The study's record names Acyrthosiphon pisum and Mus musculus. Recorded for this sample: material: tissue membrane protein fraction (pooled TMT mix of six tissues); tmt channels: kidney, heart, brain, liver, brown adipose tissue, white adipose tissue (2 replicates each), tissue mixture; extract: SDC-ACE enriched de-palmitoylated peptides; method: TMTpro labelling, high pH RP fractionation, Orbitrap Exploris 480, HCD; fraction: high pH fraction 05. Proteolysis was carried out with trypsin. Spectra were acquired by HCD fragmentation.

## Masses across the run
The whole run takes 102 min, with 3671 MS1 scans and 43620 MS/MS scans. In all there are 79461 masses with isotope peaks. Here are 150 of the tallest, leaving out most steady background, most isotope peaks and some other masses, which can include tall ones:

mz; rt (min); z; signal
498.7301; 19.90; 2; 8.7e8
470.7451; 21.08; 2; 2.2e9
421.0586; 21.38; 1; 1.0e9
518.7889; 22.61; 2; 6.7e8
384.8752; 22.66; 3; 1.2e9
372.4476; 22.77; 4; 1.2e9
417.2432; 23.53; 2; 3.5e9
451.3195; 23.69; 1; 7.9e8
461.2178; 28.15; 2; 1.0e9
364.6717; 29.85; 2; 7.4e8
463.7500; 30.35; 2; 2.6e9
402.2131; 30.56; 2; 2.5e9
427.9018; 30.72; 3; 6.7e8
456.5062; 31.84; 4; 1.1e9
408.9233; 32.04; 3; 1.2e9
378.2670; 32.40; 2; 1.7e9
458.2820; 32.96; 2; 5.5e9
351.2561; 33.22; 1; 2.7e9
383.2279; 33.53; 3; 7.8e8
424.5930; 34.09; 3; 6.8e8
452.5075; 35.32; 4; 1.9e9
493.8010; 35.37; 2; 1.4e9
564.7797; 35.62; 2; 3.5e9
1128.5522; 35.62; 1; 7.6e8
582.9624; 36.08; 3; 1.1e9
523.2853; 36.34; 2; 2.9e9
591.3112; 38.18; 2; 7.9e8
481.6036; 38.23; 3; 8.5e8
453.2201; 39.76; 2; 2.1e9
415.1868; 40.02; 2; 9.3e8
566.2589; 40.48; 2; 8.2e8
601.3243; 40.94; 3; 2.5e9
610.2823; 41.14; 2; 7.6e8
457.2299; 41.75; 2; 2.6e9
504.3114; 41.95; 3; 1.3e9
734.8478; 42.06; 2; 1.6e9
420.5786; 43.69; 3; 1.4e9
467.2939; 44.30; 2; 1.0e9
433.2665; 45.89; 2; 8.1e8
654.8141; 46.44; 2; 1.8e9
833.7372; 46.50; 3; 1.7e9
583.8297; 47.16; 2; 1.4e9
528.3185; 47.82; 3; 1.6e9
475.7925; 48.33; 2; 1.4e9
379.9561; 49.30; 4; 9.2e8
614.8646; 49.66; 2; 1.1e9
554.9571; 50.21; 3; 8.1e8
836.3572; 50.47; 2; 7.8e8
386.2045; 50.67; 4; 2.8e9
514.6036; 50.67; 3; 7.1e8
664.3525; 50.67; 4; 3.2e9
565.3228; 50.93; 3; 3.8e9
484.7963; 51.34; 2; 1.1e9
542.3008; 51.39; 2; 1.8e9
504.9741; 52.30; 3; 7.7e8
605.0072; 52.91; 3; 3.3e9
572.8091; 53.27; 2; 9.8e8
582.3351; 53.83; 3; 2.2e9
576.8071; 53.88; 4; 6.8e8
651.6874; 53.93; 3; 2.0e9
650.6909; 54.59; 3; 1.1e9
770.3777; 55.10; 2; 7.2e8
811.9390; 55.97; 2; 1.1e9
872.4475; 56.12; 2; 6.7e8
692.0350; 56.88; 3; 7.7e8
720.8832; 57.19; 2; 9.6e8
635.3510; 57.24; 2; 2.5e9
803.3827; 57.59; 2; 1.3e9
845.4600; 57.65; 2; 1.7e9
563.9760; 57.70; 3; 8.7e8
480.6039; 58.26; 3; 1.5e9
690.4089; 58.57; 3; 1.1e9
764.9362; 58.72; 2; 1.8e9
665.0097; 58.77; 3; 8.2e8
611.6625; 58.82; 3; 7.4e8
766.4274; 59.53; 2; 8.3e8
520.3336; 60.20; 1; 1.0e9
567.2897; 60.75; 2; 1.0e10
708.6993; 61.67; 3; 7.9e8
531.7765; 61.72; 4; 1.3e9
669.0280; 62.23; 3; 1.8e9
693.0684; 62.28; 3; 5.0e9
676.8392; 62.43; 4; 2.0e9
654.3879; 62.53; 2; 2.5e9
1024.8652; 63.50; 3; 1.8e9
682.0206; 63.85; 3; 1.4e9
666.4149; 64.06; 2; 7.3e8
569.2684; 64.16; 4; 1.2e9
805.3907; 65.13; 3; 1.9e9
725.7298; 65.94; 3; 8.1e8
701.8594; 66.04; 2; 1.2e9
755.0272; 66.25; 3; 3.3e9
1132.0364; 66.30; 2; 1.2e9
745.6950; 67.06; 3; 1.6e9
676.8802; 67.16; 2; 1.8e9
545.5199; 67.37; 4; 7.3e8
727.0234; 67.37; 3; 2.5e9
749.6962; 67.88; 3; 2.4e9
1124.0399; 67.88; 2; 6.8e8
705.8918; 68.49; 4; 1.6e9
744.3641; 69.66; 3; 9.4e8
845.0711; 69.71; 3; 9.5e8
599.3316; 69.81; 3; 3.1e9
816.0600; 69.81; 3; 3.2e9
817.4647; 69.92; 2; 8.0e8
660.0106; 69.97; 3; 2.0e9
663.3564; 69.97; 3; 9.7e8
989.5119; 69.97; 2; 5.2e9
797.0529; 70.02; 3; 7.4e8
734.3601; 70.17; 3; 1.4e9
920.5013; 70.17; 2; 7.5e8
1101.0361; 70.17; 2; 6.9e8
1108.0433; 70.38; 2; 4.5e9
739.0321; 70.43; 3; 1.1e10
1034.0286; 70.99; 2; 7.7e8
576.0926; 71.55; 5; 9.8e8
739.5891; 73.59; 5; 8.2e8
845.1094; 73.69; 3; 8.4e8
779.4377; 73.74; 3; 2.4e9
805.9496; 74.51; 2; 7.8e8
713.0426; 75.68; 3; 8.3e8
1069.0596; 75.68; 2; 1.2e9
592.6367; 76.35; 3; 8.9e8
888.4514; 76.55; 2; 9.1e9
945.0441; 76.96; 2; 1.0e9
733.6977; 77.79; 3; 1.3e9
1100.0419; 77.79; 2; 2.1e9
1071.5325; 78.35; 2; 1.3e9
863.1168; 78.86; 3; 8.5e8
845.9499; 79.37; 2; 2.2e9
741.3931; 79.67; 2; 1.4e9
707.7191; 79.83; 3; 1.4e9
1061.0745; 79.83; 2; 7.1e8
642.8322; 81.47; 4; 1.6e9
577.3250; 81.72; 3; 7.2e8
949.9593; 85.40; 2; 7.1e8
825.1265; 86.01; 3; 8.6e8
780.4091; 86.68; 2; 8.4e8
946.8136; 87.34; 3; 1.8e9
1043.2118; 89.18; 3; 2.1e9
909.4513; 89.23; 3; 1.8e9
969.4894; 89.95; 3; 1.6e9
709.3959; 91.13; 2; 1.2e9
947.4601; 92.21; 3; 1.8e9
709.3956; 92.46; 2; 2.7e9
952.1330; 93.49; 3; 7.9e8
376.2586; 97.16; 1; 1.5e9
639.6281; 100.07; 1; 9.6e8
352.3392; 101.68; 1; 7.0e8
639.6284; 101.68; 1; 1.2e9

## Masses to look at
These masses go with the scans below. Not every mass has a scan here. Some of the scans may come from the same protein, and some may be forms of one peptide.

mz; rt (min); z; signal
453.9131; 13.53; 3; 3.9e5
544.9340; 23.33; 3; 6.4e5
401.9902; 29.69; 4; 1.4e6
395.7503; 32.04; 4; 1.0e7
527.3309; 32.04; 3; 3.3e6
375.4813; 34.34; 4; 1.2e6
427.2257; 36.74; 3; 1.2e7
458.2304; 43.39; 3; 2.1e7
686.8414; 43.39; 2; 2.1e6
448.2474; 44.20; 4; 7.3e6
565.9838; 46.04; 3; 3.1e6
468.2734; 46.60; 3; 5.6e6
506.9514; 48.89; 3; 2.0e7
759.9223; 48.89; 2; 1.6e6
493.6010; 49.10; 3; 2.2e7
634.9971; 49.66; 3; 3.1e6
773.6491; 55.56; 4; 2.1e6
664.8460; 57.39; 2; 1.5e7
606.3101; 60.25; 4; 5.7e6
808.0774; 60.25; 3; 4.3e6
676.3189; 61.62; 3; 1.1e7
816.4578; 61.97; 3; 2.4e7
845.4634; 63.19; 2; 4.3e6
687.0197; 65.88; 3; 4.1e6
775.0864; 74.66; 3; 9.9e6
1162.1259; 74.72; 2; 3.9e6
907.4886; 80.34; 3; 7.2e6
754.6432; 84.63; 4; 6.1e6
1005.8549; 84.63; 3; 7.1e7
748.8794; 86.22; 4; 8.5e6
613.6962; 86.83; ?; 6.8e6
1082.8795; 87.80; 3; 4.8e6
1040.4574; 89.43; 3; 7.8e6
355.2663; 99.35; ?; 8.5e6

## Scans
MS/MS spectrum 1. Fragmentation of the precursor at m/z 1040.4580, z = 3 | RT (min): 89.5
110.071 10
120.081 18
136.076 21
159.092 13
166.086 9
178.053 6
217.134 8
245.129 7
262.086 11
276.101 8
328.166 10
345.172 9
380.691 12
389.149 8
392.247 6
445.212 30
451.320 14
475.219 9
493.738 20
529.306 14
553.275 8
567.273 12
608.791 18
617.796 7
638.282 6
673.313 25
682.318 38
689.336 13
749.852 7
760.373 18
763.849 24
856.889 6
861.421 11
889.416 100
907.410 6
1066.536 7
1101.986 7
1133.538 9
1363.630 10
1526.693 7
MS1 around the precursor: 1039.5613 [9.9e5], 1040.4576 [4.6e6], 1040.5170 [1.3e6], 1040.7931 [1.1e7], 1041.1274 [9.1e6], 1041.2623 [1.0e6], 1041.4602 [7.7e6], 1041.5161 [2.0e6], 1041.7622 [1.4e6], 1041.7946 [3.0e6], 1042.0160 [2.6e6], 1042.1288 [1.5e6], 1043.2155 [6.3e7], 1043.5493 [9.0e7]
Assignment: (tmtpro)-SHC(cam)AEPFTEYWTC(cam)LDYSNM(ox)QLF (0.99)
What each peak is:
mz,ion
110.07,immonium H
120.08,immonium F
136.08,immonium Y
159.09,immonium W
166.09,y1
217.13,int PF-CO
245.13,int PF
262.09,int TC(cam)
276.10,int M(ox)Q
345.17,b3²⁺
380.69,b4²⁺
389.15,int C(cam)LD
392.25,b1
445.21,b5²⁺
475.22,int EPFT
493.74,b6²⁺
529.31,b2
567.27,b7²⁺
608.79,b8-H2O²⁺
617.80,b8²⁺
638.28,int PFTEY
673.31,b9-H2O²⁺
682.32,b9²⁺
689.34,b3
760.37,b4
763.85,b10²⁺
856.89,b11²⁺
861.42,a5
889.42,b5
907.41,b12²⁺
1133.54,b7
1363.63,b9
1526.69,b10

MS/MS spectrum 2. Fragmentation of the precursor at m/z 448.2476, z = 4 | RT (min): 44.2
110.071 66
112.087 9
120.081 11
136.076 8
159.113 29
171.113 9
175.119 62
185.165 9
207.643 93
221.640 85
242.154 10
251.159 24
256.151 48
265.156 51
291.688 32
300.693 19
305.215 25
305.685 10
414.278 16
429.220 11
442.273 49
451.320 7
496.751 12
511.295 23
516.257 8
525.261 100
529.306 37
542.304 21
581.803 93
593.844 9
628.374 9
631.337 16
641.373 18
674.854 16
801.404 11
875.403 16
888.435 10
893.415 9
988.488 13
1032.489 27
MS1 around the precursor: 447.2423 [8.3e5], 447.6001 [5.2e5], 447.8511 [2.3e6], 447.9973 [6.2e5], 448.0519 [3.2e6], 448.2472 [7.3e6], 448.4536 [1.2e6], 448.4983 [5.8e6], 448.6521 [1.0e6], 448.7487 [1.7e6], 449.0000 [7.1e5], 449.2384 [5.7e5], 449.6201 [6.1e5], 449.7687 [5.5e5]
Assignment: (tmtpro)-HSVIGSSC(cam)VIRDR (0.99)
What each peak is:
mz,ion
110.07,immonium H
112.09,immonium R-NH3
171.11,int IG
175.12,y1
221.64,b1²⁺
256.15,b2-H2O²⁺
265.16,b2²⁺
305.22,intact tag
305.69,b3-H2O²⁺
414.28,a1
429.22,y3-NH3
442.27,b1
496.75,y8²⁺
511.30,b2-H2O
516.26,y9-H2O²⁺
525.26,y9²⁺
529.31,b2
542.30,y4-NH3
581.80,y10²⁺
628.37,b3
631.34,y11²⁺
641.37,y5-NH3
674.85,y12²⁺
801.40,y6-NH3
888.44,y7-NH3
1032.49,y9-NH3

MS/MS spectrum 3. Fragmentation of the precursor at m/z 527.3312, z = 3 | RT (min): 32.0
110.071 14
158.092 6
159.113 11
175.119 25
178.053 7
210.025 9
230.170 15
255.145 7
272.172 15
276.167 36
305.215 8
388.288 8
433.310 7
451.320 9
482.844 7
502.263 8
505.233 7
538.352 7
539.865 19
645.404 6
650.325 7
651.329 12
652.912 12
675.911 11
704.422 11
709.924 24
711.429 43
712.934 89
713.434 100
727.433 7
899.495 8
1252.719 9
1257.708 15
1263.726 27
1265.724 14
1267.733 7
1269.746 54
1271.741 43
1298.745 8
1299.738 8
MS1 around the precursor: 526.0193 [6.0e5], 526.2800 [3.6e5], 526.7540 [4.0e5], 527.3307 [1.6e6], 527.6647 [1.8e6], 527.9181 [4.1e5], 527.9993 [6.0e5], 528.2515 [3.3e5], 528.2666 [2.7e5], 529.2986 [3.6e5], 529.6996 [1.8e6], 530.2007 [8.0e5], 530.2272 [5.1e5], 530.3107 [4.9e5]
Assignment: (tmtpro)-KK(tmtpro)VNPETR (0.70); or K(tmtpro)K(tmtpro)VNPETR (0.15)
These differ only in where the modification sits.
What each peak is for the leading candidate:
mz,ion
158.09,y1-NH3
175.12,y1
276.17,y2
305.22,intact tag
433.31,b1
482.84,b3²⁺
502.26,y4
539.87,b4²⁺
652.91,b6²⁺

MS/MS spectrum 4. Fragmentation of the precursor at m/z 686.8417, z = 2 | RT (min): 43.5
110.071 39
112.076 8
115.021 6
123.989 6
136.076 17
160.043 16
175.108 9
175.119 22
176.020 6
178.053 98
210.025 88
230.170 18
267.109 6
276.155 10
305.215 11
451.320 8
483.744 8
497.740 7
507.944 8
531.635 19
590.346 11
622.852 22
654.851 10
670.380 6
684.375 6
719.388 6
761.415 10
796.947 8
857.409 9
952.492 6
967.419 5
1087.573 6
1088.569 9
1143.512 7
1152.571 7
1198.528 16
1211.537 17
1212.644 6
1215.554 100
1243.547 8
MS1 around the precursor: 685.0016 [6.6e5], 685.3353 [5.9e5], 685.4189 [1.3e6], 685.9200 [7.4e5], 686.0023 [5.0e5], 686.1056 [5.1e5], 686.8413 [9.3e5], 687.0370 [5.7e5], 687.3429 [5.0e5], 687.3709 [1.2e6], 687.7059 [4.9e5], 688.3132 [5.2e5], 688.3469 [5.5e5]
Assignment: (tmtpro)-TAC(cam)YGHFGR (0.90)
What each peak is:
mz,ion
110.07,immonium H
136.08,immonium Y
175.12,y1
305.22,intact tag
497.74,b6²⁺
857.41,b5
967.42,y8

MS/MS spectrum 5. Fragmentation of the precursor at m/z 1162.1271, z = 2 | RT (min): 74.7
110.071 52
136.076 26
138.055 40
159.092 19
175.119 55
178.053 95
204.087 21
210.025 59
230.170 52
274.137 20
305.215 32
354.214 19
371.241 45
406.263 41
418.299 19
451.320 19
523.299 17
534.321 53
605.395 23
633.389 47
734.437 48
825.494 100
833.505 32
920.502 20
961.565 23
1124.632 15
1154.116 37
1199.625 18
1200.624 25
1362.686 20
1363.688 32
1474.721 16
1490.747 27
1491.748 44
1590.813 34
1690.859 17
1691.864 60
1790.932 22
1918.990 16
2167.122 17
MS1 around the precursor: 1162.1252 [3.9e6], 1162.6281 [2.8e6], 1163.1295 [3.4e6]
Assignment: (tmtpro)-TQVTVQYMQDNGAVIPVR (0.99)
What each peak is:
mz,ion
136.08,immonium Y
175.12,y1
305.22,intact tag
354.21,y3-NH3
371.24,y3
406.26,b1
534.32,b2
605.40,a3
633.39,b3
734.44,b4
825.49,y8
833.51,b5
961.57,b6
1124.63,b7
1199.63,y11
1200.62,y11 iso1
1362.69,y12
1363.69,y12 iso1
1490.75,y13
1491.75,y13 iso1
1690.86,y15

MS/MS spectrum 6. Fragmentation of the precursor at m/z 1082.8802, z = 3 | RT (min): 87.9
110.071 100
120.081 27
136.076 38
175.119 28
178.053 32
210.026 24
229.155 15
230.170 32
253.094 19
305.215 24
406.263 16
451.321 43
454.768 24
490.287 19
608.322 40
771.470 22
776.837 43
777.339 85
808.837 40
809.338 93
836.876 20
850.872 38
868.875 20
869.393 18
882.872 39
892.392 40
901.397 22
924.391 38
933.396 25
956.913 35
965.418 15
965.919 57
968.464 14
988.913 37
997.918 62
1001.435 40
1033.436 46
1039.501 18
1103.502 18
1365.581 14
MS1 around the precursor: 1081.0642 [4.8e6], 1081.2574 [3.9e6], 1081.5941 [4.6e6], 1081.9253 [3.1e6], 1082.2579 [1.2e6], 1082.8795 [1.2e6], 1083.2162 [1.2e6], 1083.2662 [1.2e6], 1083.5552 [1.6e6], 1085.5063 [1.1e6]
Assignment: (tmtpro)-QPAAVHALIDETQNC(cam)DDIAMNFLVTR (0.60)
What each peak is:
mz,ion
110.07,immonium H
120.08,immonium F
175.12,y1
305.22,intact tag
454.77,b6²⁺
490.29,b7²⁺
771.47,b5
968.46,b15-NH3²⁺

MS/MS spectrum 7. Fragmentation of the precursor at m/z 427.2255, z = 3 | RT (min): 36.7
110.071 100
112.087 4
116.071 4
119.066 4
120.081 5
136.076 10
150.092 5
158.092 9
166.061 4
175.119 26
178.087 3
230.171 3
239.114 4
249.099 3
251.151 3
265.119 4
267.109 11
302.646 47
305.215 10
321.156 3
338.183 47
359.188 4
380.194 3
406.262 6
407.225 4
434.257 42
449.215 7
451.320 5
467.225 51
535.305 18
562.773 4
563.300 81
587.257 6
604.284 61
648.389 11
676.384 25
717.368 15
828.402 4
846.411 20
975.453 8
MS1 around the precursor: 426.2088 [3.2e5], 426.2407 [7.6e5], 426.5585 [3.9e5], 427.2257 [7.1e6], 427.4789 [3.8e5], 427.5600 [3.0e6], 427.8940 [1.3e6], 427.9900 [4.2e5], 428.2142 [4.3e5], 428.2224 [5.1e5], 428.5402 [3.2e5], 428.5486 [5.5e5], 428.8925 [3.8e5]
Assignment: (tmtpro)-EEIHEYR (0.99)
What each peak is:
mz,ion
110.07,immonium H
112.09,immonium R-NH3
136.08,immonium Y
158.09,y1-NH3
175.12,y1
239.11,int HE-CO
249.10,int HE-H2O
251.15,int IH
267.11,int HE
302.65,y4²⁺
305.22,intact tag
321.16,y2-NH3
338.18,y2
359.19,y5²⁺
380.19,int EIH
406.26,a1
407.23,b4²⁺
434.26,b1
449.22,y3-H2O
467.23,y3
535.31,a2
563.30,b2
587.26,y4-NH3
604.28,y4
648.39,a3
676.38,b3
717.37,y5
828.40,y6-H2O
846.41,y6

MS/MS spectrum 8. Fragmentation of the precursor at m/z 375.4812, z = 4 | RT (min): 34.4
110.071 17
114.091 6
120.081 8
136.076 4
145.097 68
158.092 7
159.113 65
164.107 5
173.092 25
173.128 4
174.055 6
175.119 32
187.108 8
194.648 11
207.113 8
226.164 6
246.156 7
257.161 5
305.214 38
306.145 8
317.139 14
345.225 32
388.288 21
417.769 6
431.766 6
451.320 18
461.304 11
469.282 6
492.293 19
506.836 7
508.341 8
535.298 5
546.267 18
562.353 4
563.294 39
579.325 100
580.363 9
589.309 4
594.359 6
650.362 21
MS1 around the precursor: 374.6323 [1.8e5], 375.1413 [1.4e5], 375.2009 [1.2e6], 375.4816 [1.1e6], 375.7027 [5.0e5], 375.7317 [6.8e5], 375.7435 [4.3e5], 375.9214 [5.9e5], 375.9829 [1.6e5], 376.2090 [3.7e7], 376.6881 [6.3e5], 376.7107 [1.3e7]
Assignment: RC(cam)LK(tmtpro)EGK(tmtpro) (0.70)
What each peak is:
mz,ion
226.16,y1²⁺
305.21,intact tag
317.14,b2
431.77,b4²⁺
451.32,y1
508.34,y2

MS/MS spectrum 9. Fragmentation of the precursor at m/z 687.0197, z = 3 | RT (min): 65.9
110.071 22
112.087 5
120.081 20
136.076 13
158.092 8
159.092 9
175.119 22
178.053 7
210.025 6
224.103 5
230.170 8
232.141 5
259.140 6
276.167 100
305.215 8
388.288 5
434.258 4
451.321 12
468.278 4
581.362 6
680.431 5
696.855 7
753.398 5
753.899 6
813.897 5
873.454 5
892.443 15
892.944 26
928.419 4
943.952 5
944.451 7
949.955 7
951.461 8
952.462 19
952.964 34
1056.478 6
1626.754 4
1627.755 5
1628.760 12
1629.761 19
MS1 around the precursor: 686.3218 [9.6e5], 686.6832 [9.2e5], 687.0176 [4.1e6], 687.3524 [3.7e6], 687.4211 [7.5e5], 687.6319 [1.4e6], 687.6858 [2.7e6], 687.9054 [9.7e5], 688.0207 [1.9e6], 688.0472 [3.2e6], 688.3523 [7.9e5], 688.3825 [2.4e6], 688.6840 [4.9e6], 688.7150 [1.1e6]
Assignment: (tmtpro)-ENRWIQC(cam)TLYDTR (0.99)
What each peak is:
mz,ion
112.09,immonium R-NH3
136.08,immonium Y
158.09,y1-NH3
159.09,immonium W
175.12,y1
259.14,y2-NH3
276.17,y2
305.22,intact tag
434.26,b1
696.86,b8²⁺
753.40,b9²⁺
753.90,b9²⁺ iso1
873.45,b4-NH3
892.44,b11²⁺
892.94,b11²⁺ iso1
928.42,y7
1056.48,y8

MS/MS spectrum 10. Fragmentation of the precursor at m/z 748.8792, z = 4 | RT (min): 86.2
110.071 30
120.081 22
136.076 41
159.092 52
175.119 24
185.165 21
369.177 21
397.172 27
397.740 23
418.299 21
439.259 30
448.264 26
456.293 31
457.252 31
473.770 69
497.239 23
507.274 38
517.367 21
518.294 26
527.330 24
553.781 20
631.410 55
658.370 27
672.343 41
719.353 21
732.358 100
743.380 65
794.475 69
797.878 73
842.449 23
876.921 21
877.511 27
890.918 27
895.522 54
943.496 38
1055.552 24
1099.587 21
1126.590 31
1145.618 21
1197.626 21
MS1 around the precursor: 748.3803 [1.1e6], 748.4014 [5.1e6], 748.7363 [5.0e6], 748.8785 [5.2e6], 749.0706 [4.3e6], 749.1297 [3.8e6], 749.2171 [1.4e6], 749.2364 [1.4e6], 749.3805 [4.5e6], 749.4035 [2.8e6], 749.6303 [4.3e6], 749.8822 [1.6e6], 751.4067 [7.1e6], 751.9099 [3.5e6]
Assignment: (tmtpro)-SDPDHHIIEDMWLGVTVASQGPAGR (0.99)
What each peak is:
mz,ion
110.07,immonium H
159.09,immonium W
175.12,y1
457.25,y5
497.24,b6²⁺
507.27,b2
553.78,b7²⁺
672.34,y7
719.35,b4
732.36,b10²⁺
743.38,y8
797.88,b11²⁺
842.45,y9
890.92,b12²⁺
943.50,y10
1099.59,y12

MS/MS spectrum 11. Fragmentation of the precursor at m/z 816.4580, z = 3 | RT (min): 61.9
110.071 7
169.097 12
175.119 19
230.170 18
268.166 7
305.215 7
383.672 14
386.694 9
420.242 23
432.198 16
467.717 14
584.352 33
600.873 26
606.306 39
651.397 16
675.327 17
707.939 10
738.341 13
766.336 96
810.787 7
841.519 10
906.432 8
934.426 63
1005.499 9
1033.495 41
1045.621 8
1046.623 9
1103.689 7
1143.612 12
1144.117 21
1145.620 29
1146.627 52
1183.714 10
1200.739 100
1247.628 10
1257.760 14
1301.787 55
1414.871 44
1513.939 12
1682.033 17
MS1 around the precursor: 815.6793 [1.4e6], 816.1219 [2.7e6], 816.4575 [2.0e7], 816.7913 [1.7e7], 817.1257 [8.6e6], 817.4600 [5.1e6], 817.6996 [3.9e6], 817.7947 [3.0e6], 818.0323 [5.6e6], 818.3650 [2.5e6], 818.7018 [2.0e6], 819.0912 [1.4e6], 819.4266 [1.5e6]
Assignment: (tmtpro)-DGEC(cam)PAVITPSK(tmtpro)PLAQR (0.99)
What each peak is:
mz,ion
169.10,int PA
175.12,y1
268.17,int PAV
305.22,intact tag
420.24,b1
584.35,y5
600.87,y8²⁺
606.31,b3
651.40,y9²⁺
707.94,y10²⁺
738.34,a4
766.34,b4
810.79,precursor-NH3³⁺
841.52,y13²⁺
906.43,a6
934.43,b6
1005.50,a7
1033.50,b7
1103.69,y7
1183.71,y8-NH3
1200.74,y8
1247.63,b9
1301.79,y9
1414.87,y10
1513.94,y11
1682.03,y13

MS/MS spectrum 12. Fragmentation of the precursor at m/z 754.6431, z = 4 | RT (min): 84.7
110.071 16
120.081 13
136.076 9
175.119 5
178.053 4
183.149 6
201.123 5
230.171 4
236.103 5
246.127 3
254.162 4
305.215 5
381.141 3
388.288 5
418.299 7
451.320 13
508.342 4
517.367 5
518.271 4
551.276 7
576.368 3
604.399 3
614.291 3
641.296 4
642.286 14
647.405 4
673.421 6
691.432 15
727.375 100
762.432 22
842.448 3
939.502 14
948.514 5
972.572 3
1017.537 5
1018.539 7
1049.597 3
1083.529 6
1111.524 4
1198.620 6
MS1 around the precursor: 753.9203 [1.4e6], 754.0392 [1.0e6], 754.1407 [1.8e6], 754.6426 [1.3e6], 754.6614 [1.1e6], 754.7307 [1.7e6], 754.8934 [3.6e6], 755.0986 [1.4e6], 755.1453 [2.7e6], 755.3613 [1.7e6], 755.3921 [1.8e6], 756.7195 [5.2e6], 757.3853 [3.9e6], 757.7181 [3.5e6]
Assignment: (tmtpro)-ITGADPIFIDADFHSTAPGGPIGGQTR (0.90)
What each peak is:
mz,ion
110.07,immonium H
120.08,immonium F
175.12,y1
305.22,intact tag
418.30,b1
518.27,y5
576.37,b3
647.41,b4
762.43,b5
842.45,y9
939.50,y10
972.57,b7
1198.62,y13

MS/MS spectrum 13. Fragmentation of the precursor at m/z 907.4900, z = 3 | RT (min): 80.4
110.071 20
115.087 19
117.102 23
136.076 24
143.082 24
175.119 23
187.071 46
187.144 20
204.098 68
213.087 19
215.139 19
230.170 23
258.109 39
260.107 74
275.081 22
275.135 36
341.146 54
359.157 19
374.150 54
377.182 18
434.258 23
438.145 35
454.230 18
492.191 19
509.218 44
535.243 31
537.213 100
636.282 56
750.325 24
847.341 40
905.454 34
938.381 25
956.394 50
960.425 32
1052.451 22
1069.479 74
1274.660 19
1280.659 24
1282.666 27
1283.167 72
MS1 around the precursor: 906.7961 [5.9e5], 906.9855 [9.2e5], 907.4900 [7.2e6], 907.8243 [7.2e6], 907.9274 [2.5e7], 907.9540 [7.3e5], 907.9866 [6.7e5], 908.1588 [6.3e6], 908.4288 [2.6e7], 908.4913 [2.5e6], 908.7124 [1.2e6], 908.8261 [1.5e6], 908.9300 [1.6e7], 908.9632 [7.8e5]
Assignment: (tmtpro)-EVQEDMNLSLESK(tmtpro)SFSLR (0.60)
What each peak is:
mz,ion
175.12,y1
434.26,b1
905.45,b5

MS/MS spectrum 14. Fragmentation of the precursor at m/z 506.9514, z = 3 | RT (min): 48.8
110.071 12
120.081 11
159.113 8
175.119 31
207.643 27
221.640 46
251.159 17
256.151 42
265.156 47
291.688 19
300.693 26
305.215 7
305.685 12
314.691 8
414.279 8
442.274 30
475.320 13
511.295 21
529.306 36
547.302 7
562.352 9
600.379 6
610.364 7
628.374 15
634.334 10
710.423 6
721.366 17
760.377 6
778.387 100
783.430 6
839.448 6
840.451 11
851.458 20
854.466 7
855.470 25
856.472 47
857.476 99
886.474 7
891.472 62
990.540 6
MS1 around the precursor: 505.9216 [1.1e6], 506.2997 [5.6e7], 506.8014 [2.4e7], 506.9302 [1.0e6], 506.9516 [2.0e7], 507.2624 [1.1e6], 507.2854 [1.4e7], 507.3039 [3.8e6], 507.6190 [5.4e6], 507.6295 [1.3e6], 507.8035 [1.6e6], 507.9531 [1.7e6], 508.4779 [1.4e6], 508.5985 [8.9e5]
Relative to scan 2, this peptide measures about 271.13 Da lighter. The peaks in common include scan 2's b1, b1²⁺, b2, b2²⁺, b3 and y1.
Assignment: (tmtpro)-HSVIGSSC(cam)VIR (0.99)
What each peak is:
mz,ion
110.07,immonium H
175.12,y1
221.64,b1²⁺
256.15,b2-H2O²⁺
265.16,b2²⁺
305.22,intact tag
305.69,b3-H2O²⁺
314.69,b3²⁺
414.28,a1
442.27,b1
511.30,b2-H2O
529.31,b2
547.30,y4
600.38,a3
610.36,b3-H2O
628.37,b3
634.33,y5
721.37,y6
760.38,y7-H2O
778.39,y7
891.47,y8
990.54,y9

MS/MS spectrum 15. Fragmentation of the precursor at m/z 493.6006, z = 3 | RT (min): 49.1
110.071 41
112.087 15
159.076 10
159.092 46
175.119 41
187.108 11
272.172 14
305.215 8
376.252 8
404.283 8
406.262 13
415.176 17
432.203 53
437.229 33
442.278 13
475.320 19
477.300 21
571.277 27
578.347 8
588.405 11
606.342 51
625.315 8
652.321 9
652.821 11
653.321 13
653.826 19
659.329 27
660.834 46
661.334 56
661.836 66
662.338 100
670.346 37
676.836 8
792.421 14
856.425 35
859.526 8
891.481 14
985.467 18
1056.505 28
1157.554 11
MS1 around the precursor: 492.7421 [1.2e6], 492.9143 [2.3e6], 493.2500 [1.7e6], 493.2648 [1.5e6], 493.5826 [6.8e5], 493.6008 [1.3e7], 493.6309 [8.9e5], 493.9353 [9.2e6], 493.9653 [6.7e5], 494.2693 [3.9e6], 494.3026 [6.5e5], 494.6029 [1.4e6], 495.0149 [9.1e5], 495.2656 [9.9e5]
Assignment: (tmtpro)-TAEWVRPC(cam)R (0.99)
What each peak is:
mz,ion
112.09,immonium R-NH3
159.09,immonium W
175.12,y1
305.22,intact tag
406.26,b1
415.18,y3-NH3
432.20,y3
437.23,y6²⁺
477.30,b2
571.28,y4-NH3
578.35,a3
606.34,b3
670.35,y5-NH3
792.42,b4
856.43,y6-NH3
985.47,y7-NH3
1056.51,y8-NH3

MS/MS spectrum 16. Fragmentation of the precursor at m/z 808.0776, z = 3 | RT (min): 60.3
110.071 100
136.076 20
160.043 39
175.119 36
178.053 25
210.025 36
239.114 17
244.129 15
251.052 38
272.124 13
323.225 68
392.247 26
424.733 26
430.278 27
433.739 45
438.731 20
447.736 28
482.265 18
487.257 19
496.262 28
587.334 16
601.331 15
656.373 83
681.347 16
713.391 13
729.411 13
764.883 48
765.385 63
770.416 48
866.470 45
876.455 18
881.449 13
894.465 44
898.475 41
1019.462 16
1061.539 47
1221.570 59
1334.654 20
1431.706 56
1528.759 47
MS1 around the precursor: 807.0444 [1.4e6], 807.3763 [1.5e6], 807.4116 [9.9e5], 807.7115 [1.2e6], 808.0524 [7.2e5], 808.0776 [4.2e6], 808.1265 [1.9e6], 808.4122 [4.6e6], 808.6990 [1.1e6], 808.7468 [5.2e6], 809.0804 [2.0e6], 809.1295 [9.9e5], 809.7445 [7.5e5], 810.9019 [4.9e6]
Assignment: (tmtpro)-HTTSYPPLC(cam)YQNPEAALR (0.99)
What each peak is:
mz,ion
110.07,immonium H
136.08,immonium Y
175.12,y1
272.12,int EAA
430.28,y4
438.73,b5-H2O²⁺
447.74,b5²⁺
482.27,int PEAAL
487.26,b6-H2O²⁺
496.26,b6²⁺
601.33,b8²⁺
656.37,y6
681.35,b9²⁺
713.39,b4-H2O
764.88,y13²⁺
765.39,y13²⁺ iso1
770.42,y7
866.47,a5
876.46,b5-H2O
881.45,y8-NH3
894.47,b5
898.48,y8
1061.54,y9
1221.57,y10
1334.65,y11
1431.71,y12
1528.76,y13

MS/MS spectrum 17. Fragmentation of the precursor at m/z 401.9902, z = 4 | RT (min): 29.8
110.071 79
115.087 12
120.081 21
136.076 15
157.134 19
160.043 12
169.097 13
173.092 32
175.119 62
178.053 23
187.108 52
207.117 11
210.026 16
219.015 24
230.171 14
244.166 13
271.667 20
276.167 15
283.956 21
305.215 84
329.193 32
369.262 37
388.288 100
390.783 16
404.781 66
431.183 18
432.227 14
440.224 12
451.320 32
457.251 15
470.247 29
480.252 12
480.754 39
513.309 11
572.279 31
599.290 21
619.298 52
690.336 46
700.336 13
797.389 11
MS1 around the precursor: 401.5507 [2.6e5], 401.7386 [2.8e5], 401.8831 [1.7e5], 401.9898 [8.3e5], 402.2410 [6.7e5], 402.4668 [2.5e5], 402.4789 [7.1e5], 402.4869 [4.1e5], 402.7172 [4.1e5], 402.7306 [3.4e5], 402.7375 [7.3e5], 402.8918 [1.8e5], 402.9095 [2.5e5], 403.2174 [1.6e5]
Assignment: (tmtpro)-K(tmtpro)APTEGHTR (0.99)
What each peak is:
mz,ion
110.07,immonium H
175.12,y1
207.12,y3²⁺
276.17,y2
305.22,intact tag
369.26,b1²⁺
404.78,b2²⁺
470.25,y4
599.29,y5
700.34,y6
797.39,y7

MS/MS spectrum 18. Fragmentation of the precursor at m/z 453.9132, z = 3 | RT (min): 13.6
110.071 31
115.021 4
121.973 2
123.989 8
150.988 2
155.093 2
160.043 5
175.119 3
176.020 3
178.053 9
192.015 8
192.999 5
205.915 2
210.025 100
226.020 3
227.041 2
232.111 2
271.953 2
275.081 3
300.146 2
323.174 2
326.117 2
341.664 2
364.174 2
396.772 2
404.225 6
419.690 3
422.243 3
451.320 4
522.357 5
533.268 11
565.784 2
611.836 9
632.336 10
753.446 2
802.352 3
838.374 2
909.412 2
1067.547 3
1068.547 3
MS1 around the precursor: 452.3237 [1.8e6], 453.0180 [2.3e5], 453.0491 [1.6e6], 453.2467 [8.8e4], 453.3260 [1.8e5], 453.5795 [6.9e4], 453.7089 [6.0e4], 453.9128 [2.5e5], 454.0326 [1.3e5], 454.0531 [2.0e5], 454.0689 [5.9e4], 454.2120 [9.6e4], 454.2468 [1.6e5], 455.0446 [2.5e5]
Assignment: HC(cam)RQQQAK(tmtpro) (0.45)
What each peak is:
mz,ion
110.07,immonium H
419.69,b6²⁺
451.32,y1
522.36,y2
611.84,y7²⁺
838.37,b6
909.41,b7

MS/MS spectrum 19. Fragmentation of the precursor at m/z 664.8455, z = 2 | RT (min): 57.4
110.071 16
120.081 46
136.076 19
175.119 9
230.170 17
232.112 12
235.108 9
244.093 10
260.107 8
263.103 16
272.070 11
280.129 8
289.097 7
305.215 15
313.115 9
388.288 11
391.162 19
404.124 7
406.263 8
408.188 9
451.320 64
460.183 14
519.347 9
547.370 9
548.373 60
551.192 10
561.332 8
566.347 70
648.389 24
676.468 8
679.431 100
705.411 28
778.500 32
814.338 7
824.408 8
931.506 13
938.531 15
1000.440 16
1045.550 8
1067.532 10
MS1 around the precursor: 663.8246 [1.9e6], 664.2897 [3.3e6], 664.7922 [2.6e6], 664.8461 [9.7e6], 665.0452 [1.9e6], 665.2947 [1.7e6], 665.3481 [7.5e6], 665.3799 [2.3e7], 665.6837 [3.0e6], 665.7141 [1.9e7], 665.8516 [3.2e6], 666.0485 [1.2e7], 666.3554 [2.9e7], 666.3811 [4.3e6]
Assignment: FDQC(cam)VLDK(tmtpro) (0.99)
What each peak is:
mz,ion
120.08,immonium F
232.11,int C(cam)V-CO
235.11,a2
244.09,int DQ
260.11,int C(cam)V
263.10,b2
289.10,int QC(cam)
305.22,intact tag
391.16,b3
404.12,int DQC(cam)
451.32,y1
551.19,b4
566.35,y2
679.43,y3
778.50,y4
938.53,y5

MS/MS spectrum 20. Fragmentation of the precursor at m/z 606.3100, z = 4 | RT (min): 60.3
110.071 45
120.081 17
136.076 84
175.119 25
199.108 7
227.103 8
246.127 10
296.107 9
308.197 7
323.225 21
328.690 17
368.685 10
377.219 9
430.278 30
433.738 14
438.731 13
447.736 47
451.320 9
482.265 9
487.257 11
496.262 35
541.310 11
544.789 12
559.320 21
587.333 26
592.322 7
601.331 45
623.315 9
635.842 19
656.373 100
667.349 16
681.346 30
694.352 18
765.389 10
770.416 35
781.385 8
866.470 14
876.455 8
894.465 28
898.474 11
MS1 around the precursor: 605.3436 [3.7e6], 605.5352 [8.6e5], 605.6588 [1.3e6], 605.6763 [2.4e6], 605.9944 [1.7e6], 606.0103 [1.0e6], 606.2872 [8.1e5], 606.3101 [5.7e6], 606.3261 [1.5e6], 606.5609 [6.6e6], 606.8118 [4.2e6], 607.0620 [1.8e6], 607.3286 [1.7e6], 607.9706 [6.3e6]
The same neutral mass as scan 16, at another charge and at about the same time. Recurring here: scan 16's b6²⁺, b8²⁺, b9²⁺, y1, y4, y6, y7 and y8.
Assignment: (tmtpro)-HTTSYPPLC(cam)YQNPEAALR (0.99)
What each peak is:
mz,ion
110.07,immonium H
136.08,immonium Y
175.12,y1
199.11,int PE-CO
227.10,int PE
308.20,int PPL
328.69,y6²⁺
430.28,y4
438.73,b5-H2O²⁺
447.74,b5²⁺
482.27,int PEAAL
487.26,b6-H2O²⁺
496.26,b6²⁺
541.31,y5-H2O
544.79,b7²⁺
559.32,y5
592.32,b8-H2O²⁺
601.33,b8²⁺
656.37,y6
681.35,b9²⁺
770.42,y7
866.47,a5
876.46,b5-H2O
894.47,b5
898.47,y8

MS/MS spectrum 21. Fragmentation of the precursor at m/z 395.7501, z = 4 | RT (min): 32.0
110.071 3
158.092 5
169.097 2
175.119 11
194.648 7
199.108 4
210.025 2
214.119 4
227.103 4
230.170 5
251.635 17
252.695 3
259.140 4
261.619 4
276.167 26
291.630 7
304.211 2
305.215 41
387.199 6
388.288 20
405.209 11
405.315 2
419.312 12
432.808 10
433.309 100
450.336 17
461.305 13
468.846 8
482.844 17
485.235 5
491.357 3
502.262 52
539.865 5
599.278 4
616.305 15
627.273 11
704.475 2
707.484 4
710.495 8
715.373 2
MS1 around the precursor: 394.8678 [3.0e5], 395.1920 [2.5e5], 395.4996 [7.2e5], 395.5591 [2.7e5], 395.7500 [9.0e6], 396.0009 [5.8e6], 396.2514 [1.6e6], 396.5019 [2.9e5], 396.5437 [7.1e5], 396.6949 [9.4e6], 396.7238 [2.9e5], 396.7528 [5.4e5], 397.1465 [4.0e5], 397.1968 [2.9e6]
Assignment: (tmtpro)-KK(tmtpro)VNPETR (0.85); or K(tmtpro)K(tmtpro)VNPETR (0.10)
These differ only in where the modification sits.
What each peak is for the leading candidate:
mz,ion
158.09,y1-NH3
175.12,y1
199.11,int PE-CO
214.12,int VN
227.10,int PE
251.64,y4²⁺
259.14,y2-NH3
276.17,y2
305.22,intact tag
387.20,y3-H2O
405.21,y3
405.32,a1
433.31,b1
482.84,b3²⁺
485.24,y4-NH3
502.26,y4
539.87,b4²⁺
599.28,y5-NH3
616.31,y5
715.37,y6

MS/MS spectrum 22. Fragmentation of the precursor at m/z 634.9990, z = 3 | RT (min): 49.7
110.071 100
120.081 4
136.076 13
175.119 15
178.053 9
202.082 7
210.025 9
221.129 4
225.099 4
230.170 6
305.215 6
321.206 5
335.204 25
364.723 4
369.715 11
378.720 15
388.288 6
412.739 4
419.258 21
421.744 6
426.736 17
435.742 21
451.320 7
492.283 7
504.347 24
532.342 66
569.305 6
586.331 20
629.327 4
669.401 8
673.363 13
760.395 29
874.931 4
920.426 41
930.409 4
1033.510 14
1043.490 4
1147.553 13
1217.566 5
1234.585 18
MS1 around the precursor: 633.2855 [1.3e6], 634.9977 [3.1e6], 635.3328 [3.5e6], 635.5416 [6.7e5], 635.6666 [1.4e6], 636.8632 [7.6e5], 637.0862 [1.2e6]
Assignment: (tmtpro)-GGIHSNLC(cam)SSPLNSR (0.99)
What each peak is:
mz,ion
110.07,immonium H
175.12,y1
202.08,int SN
225.10,int HS
305.22,intact tag
335.20,b4²⁺
369.72,b5-H2O²⁺
378.72,b5²⁺
419.26,b2
426.74,b6-H2O²⁺
435.74,b6²⁺
492.28,b7²⁺
504.35,a3
532.34,b3
569.31,y5-NH3
586.33,y5
629.33,precursor-NH3³⁺
669.40,b4
673.36,y6
760.40,y7
920.43,y8
1033.51,y9
1147.55,y10
1217.57,y11-NH3
1234.59,y11

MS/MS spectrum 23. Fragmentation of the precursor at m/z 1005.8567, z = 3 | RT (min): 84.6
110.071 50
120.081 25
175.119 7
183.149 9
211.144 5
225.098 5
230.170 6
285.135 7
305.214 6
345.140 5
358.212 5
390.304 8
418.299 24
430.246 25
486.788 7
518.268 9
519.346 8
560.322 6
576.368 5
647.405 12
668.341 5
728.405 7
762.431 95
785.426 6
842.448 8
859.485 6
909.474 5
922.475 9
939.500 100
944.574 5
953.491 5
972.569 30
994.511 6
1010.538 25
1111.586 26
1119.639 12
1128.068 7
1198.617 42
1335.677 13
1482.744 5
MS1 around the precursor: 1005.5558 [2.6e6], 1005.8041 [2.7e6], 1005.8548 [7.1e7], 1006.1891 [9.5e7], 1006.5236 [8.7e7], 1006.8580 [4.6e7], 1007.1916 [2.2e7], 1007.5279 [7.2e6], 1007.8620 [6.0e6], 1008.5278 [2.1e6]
The same neutral mass as scan 12, in a different charge state and at about the same time. The peaks in common include scan 12's b4, b5, b7, y1, y5, y9, y10 and y13.
Assignment: (tmtpro)-ITGADPIFIDADFHSTAPGGPIGGQTR (0.99)
What each peak is:
mz,ion
110.07,immonium H
120.08,immonium F
175.12,y1
183.15,int PI-CO
211.14,int PI
225.10,int HS
285.14,int FH
305.21,intact tag
345.14,int TGAD
358.21,int PIF
390.30,a1
418.30,b1
518.27,y5
519.35,b2
576.37,b3
647.41,b4
668.34,y14²⁺
728.41,y7
762.43,b5
785.43,y8
842.45,y9
859.49,b6
909.47,b14²⁺
922.48,y10-NH3
939.50,y10
944.57,a7
972.57,b7
994.51,b16-H2O²⁺
1010.54,y11
1111.59,y12
1119.64,b8
1198.62,y13
1335.68,y14
1482.74,y15

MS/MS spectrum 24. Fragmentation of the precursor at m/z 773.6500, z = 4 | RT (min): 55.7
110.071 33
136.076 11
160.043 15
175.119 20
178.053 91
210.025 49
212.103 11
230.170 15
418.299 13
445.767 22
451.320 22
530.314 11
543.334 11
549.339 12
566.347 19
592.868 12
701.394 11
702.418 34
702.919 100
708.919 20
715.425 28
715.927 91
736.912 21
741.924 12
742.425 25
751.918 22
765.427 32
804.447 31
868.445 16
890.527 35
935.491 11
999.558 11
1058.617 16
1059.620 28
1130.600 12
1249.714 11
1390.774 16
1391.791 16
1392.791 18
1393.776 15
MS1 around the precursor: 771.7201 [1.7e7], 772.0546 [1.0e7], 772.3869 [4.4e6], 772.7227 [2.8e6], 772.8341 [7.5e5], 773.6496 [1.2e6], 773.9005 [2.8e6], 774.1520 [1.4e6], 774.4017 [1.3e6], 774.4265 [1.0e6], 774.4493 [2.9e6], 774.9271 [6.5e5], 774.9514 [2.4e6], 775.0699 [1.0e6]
Assignment: (tmtpro)-QK(tmtpro)GYVC(cam)GAGPGEGPAADPLHQAM(ox)R (0.90)
What each peak is:
mz,ion
110.07,immonium H
136.08,immonium Y
175.12,y1
543.33,b4²⁺
592.87,b5²⁺
701.39,b7²⁺
736.91,b8²⁺
765.43,b9²⁺
804.45,y7-CH4SO
868.45,y7
935.49,b13²⁺

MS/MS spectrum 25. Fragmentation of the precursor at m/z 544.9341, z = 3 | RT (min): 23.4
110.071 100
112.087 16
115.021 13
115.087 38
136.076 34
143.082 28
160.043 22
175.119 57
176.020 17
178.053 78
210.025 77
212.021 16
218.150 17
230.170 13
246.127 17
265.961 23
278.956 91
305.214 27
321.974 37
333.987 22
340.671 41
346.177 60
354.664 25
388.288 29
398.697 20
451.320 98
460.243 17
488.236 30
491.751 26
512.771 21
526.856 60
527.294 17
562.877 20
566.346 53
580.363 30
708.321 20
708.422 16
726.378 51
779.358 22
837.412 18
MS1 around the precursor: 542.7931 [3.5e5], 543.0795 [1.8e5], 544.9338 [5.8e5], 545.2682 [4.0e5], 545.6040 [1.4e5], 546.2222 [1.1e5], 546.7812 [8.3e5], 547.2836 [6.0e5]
Assignment: AAAHHYGAQC(cam)DK(tmtpro) (0.99)
What each peak is:
mz,ion
110.07,immonium H
115.09,a2
136.08,immonium Y
143.08,b2
305.21,intact tag
354.66,b7²⁺
451.32,y1
460.24,a5
488.24,b5
491.75,y6²⁺
566.35,y2
708.32,b7
726.38,y3
779.36,b8
837.41,y4-NH3

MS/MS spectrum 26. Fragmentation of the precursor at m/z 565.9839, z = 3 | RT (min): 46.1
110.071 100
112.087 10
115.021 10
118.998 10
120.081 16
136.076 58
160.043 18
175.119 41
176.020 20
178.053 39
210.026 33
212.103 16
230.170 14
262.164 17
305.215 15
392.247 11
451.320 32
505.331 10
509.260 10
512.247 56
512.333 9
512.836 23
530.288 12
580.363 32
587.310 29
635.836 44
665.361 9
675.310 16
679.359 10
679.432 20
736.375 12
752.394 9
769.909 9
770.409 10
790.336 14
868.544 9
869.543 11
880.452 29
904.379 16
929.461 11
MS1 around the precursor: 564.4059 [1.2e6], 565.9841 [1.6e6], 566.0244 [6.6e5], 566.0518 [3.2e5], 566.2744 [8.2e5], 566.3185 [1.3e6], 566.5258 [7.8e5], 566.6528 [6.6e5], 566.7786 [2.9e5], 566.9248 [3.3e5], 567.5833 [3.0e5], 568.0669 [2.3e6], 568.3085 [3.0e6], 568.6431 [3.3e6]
Assignment: (tmtpro)-SLC(cam)SQHVEK(tmtpro) (0.99)
What each peak is:
mz,ion
110.07,immonium H
305.22,intact tag
392.25,b1
451.32,y1
505.33,b2
509.26,b6²⁺
580.36,y2
587.31,y7-H2O²⁺
665.36,b3
679.43,y3
752.39,b4
880.45,b5

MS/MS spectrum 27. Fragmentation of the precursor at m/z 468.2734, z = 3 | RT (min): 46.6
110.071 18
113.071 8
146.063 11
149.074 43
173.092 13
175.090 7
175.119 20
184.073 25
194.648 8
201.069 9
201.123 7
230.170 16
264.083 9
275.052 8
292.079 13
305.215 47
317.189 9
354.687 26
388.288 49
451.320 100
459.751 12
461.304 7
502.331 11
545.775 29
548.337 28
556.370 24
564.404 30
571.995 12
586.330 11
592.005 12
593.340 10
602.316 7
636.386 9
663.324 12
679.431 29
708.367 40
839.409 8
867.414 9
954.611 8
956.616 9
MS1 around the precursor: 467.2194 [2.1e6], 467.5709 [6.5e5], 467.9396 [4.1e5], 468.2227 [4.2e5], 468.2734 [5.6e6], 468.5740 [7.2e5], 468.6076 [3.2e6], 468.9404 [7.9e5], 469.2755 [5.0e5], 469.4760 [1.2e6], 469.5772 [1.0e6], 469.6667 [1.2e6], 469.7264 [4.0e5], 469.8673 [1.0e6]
Assignment: (tmtpro)-C(cam)GSVMLK(tmtpro) (0.55)
What each peak is:
mz,ion
305.22,intact tag
451.32,y1
564.40,y2
708.37,b4
839.41,b5

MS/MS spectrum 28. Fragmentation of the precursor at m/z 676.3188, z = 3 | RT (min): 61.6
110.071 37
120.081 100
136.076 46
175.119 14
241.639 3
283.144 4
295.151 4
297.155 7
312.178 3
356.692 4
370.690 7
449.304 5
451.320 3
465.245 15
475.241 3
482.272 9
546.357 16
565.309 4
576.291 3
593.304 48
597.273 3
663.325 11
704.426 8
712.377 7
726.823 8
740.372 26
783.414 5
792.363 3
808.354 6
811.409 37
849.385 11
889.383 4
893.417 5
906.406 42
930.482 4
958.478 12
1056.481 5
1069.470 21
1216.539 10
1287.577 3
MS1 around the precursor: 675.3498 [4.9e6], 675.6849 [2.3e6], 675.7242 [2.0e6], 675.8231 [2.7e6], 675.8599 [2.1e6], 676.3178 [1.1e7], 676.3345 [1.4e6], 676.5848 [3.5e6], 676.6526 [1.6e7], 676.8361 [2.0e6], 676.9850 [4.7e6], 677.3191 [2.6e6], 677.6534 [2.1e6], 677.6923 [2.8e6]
Assignment: (tmtpro)-C(cam)QFAFYGGESTYHR (0.99)
What each peak is:
mz,ion
110.07,immonium H
120.08,immonium F
136.08,immonium Y
175.12,y1
295.15,y2-NH3
312.18,y2
465.25,b1
475.24,y3
565.31,a2
576.29,y4
593.30,b2
663.33,y5
712.38,a3
740.37,b3
783.41,a4
792.36,y6
811.41,b4
849.39,y7
889.38,y8-NH3
906.41,y8
930.48,a5
958.48,b5
1069.47,y9
1216.54,y10
1287.58,y11

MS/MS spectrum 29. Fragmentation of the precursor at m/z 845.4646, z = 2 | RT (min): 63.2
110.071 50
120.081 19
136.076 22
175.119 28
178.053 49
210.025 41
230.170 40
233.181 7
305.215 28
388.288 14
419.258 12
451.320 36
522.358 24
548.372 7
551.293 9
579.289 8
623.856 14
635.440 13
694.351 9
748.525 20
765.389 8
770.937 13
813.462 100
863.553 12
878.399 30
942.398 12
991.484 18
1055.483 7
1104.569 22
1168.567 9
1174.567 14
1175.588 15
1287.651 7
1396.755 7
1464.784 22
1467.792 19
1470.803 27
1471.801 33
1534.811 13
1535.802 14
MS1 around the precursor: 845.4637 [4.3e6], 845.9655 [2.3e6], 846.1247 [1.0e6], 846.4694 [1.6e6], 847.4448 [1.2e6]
Assignment: (tmtpro)-NC(cam)M(ox)TDLLAK(tmtpro) (0.99)
What each peak is:
mz,ion
305.22,intact tag
419.26,b1
451.32,y1
522.36,y2
551.29,a2
579.29,b2
635.44,y3
748.53,y4
813.46,precursor-CH4SO²⁺
863.55,y5
878.40,b5-CH4SO
942.40,b5
991.48,b6-CH4SO
1055.48,b6
1104.57,b7-CH4SO
1168.57,b7

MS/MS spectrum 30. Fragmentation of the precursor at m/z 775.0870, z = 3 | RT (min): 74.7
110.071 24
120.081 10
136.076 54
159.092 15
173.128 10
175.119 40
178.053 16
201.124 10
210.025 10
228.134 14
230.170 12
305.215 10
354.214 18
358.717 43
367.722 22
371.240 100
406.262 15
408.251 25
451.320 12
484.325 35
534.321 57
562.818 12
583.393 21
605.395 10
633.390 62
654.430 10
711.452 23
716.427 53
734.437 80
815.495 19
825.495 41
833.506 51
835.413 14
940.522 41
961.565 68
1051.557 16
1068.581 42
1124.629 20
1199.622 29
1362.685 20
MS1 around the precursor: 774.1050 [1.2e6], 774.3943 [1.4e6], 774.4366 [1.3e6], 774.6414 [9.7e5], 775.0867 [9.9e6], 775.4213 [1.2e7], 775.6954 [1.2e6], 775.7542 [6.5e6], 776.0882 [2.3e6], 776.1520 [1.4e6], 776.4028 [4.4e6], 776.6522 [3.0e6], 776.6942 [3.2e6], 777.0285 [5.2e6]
Same neutral mass as scan 5, at another charge and at about the same time. Recurring here: scan 5's b5, b6, b7, y1, y3, y8, y11 and y12.
Assignment: (tmtpro)-TQVTVQYMQDNGAVIPVR (0.99)
What each peak is:
mz,ion
136.08,immonium Y
173.13,int VT-CO
175.12,y1
201.12,int VT
228.13,int QV
305.22,intact tag
354.21,y3-NH3
371.24,y3
406.26,b1
484.33,y4
534.32,b2
583.39,y5
605.40,a3
633.39,b3
654.43,y6
711.45,y7
716.43,b4-H2O
734.44,b4
815.50,b5-H2O
825.50,y8
833.51,b5
940.52,y9
961.57,b6
1051.56,y10-NH3
1068.58,y10
1124.63,b7
1199.62,y11
1362.69,y12

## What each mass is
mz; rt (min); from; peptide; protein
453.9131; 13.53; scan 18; HC(cam)RQQQAK(tmtpro) (only a guess); Ndufa8, if the peptide is right
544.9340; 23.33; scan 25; AAAHHYGAQC(cam)DK(tmtpro); Ndufa8
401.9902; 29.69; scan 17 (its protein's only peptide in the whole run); (tmtpro)-K(tmtpro)APTEGHTR; Cntnap2 (rests on one peptide)
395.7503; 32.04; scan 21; (tmtpro)-KK(tmtpro)VNPETR (site uncertain); Surf1
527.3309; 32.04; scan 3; (tmtpro)-KK(tmtpro)VNPETR (site uncertain); Surf1
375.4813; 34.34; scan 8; RC(cam)LK(tmtpro)EGK(tmtpro) (uncertain); Ndufa8, if the peptide is right
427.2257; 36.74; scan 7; (tmtpro)-EEIHEYR; Ina
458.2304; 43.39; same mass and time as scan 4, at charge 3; (tmtpro)-TAC(cam)YGHFGR; Mat1a
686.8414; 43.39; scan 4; (tmtpro)-TAC(cam)YGHFGR; Mat1a
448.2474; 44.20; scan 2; (tmtpro)-HSVIGSSC(cam)VIRDR; Eif2b3
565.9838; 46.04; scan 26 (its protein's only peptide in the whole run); (tmtpro)-SLC(cam)SQHVEK(tmtpro); Rorc (rests on one peptide)
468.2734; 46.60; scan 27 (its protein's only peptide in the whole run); (tmtpro)-C(cam)GSVMLK(tmtpro) (uncertain); Usp33, if the peptide is right (rests on one peptide)
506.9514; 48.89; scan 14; (tmtpro)-HSVIGSSC(cam)VIR; Eif2b3
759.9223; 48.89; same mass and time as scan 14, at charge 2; (tmtpro)-HSVIGSSC(cam)VIR; Eif2b3
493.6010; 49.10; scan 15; (tmtpro)-TAEWVRPC(cam)R; Marchf5
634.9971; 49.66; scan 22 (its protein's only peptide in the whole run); (tmtpro)-GGIHSNLC(cam)SSPLNSR; Birc2 (rests on one peptide)
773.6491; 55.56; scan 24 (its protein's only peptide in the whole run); (tmtpro)-QK(tmtpro)GYVC(cam)GAGPGEGPAADPLHQAM(ox)R; Bcl2l2 (rests on one peptide)
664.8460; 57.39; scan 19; FDQC(cam)VLDK(tmtpro); Ndufa8
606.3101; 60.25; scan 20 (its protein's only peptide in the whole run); (tmtpro)-HTTSYPPLC(cam)YQNPEAALR; Ces1 (rests on one peptide)
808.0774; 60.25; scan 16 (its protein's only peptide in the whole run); (tmtpro)-HTTSYPPLC(cam)YQNPEAALR; Ces1 (rests on one peptide)
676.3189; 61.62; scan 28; (tmtpro)-C(cam)QFAFYGGESTYHR; Slc44a2
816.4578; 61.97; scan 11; (tmtpro)-DGEC(cam)PAVITPSK(tmtpro)PLAQR; Slc44a2
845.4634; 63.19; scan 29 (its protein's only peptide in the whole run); (tmtpro)-NC(cam)M(ox)TDLLAK(tmtpro); Reep5 (rests on one peptide)
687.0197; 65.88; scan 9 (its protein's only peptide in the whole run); (tmtpro)-ENRWIQC(cam)TLYDTR; Cldn13 (rests on one peptide)
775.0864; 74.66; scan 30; (tmtpro)-TQVTVQYMQDNGAVIPVR; Mat1a
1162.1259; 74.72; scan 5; (tmtpro)-TQVTVQYMQDNGAVIPVR; Mat1a
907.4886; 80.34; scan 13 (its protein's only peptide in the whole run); (tmtpro)-EVQEDMNLSLESK(tmtpro)SFSLR (uncertain); Cyp7b1, if the peptide is right (rests on one peptide)
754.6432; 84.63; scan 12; (tmtpro)-ITGADPIFIDADFHSTAPGGPIGGQTR; Surf1
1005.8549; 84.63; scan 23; (tmtpro)-ITGADPIFIDADFHSTAPGGPIGGQTR; Surf1
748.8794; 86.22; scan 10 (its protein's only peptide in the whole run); (tmtpro)-SDPDHHIIEDMWLGVTVASQGPAGR; Itga3 (rests on one peptide)
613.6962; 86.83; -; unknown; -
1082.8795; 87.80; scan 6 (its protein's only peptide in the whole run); (tmtpro)-QPAAVHALIDETQNC(cam)DDIAMNFLVTR (uncertain); Extl2, if the peptide is right (rests on one peptide)
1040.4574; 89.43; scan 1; (tmtpro)-SHC(cam)AEPFTEYWTC(cam)LDYSNM(ox)QLF; Ndufa8
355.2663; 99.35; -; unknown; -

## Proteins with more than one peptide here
- Scans 1, 19 and 25: 3 peptides of NADH dehydrogenase [ubiquinone] 1 alpha subcomplex subunit 8 (Ndufa8, Q9DCJ5). These scans cover residues 27-38, 76-97 and 107-114 of its 172 residues. Scans 8 and 18 may belong here too.
- Scans 2 and 14: 2 peptides of Translation initiation factor eIF2B subunit gamma (Eif2b3, B1AUN2). These scans cover residues 372-384 of its 452 residues.
- Scans 3, 12, 21 and 23: 2 peptides of Surfeit locus protein 1 (Surf1, P09925). These scans cover residues 191-198 and 244-270 of its 306 residues.
- Scans 4, 5 and 30: 2 peptides of S-adenosylmethionine synthase isoform type-1 (Mat1a, Q91X83). These scans cover residues 183-200 and 375-383 of its 396 residues.
- Scans 11 and 28: 2 peptides of Choline transporter-like protein 2 (Slc44a2, Q8BY89). These scans cover residues 155-171 and 427-440 of its 706 residues.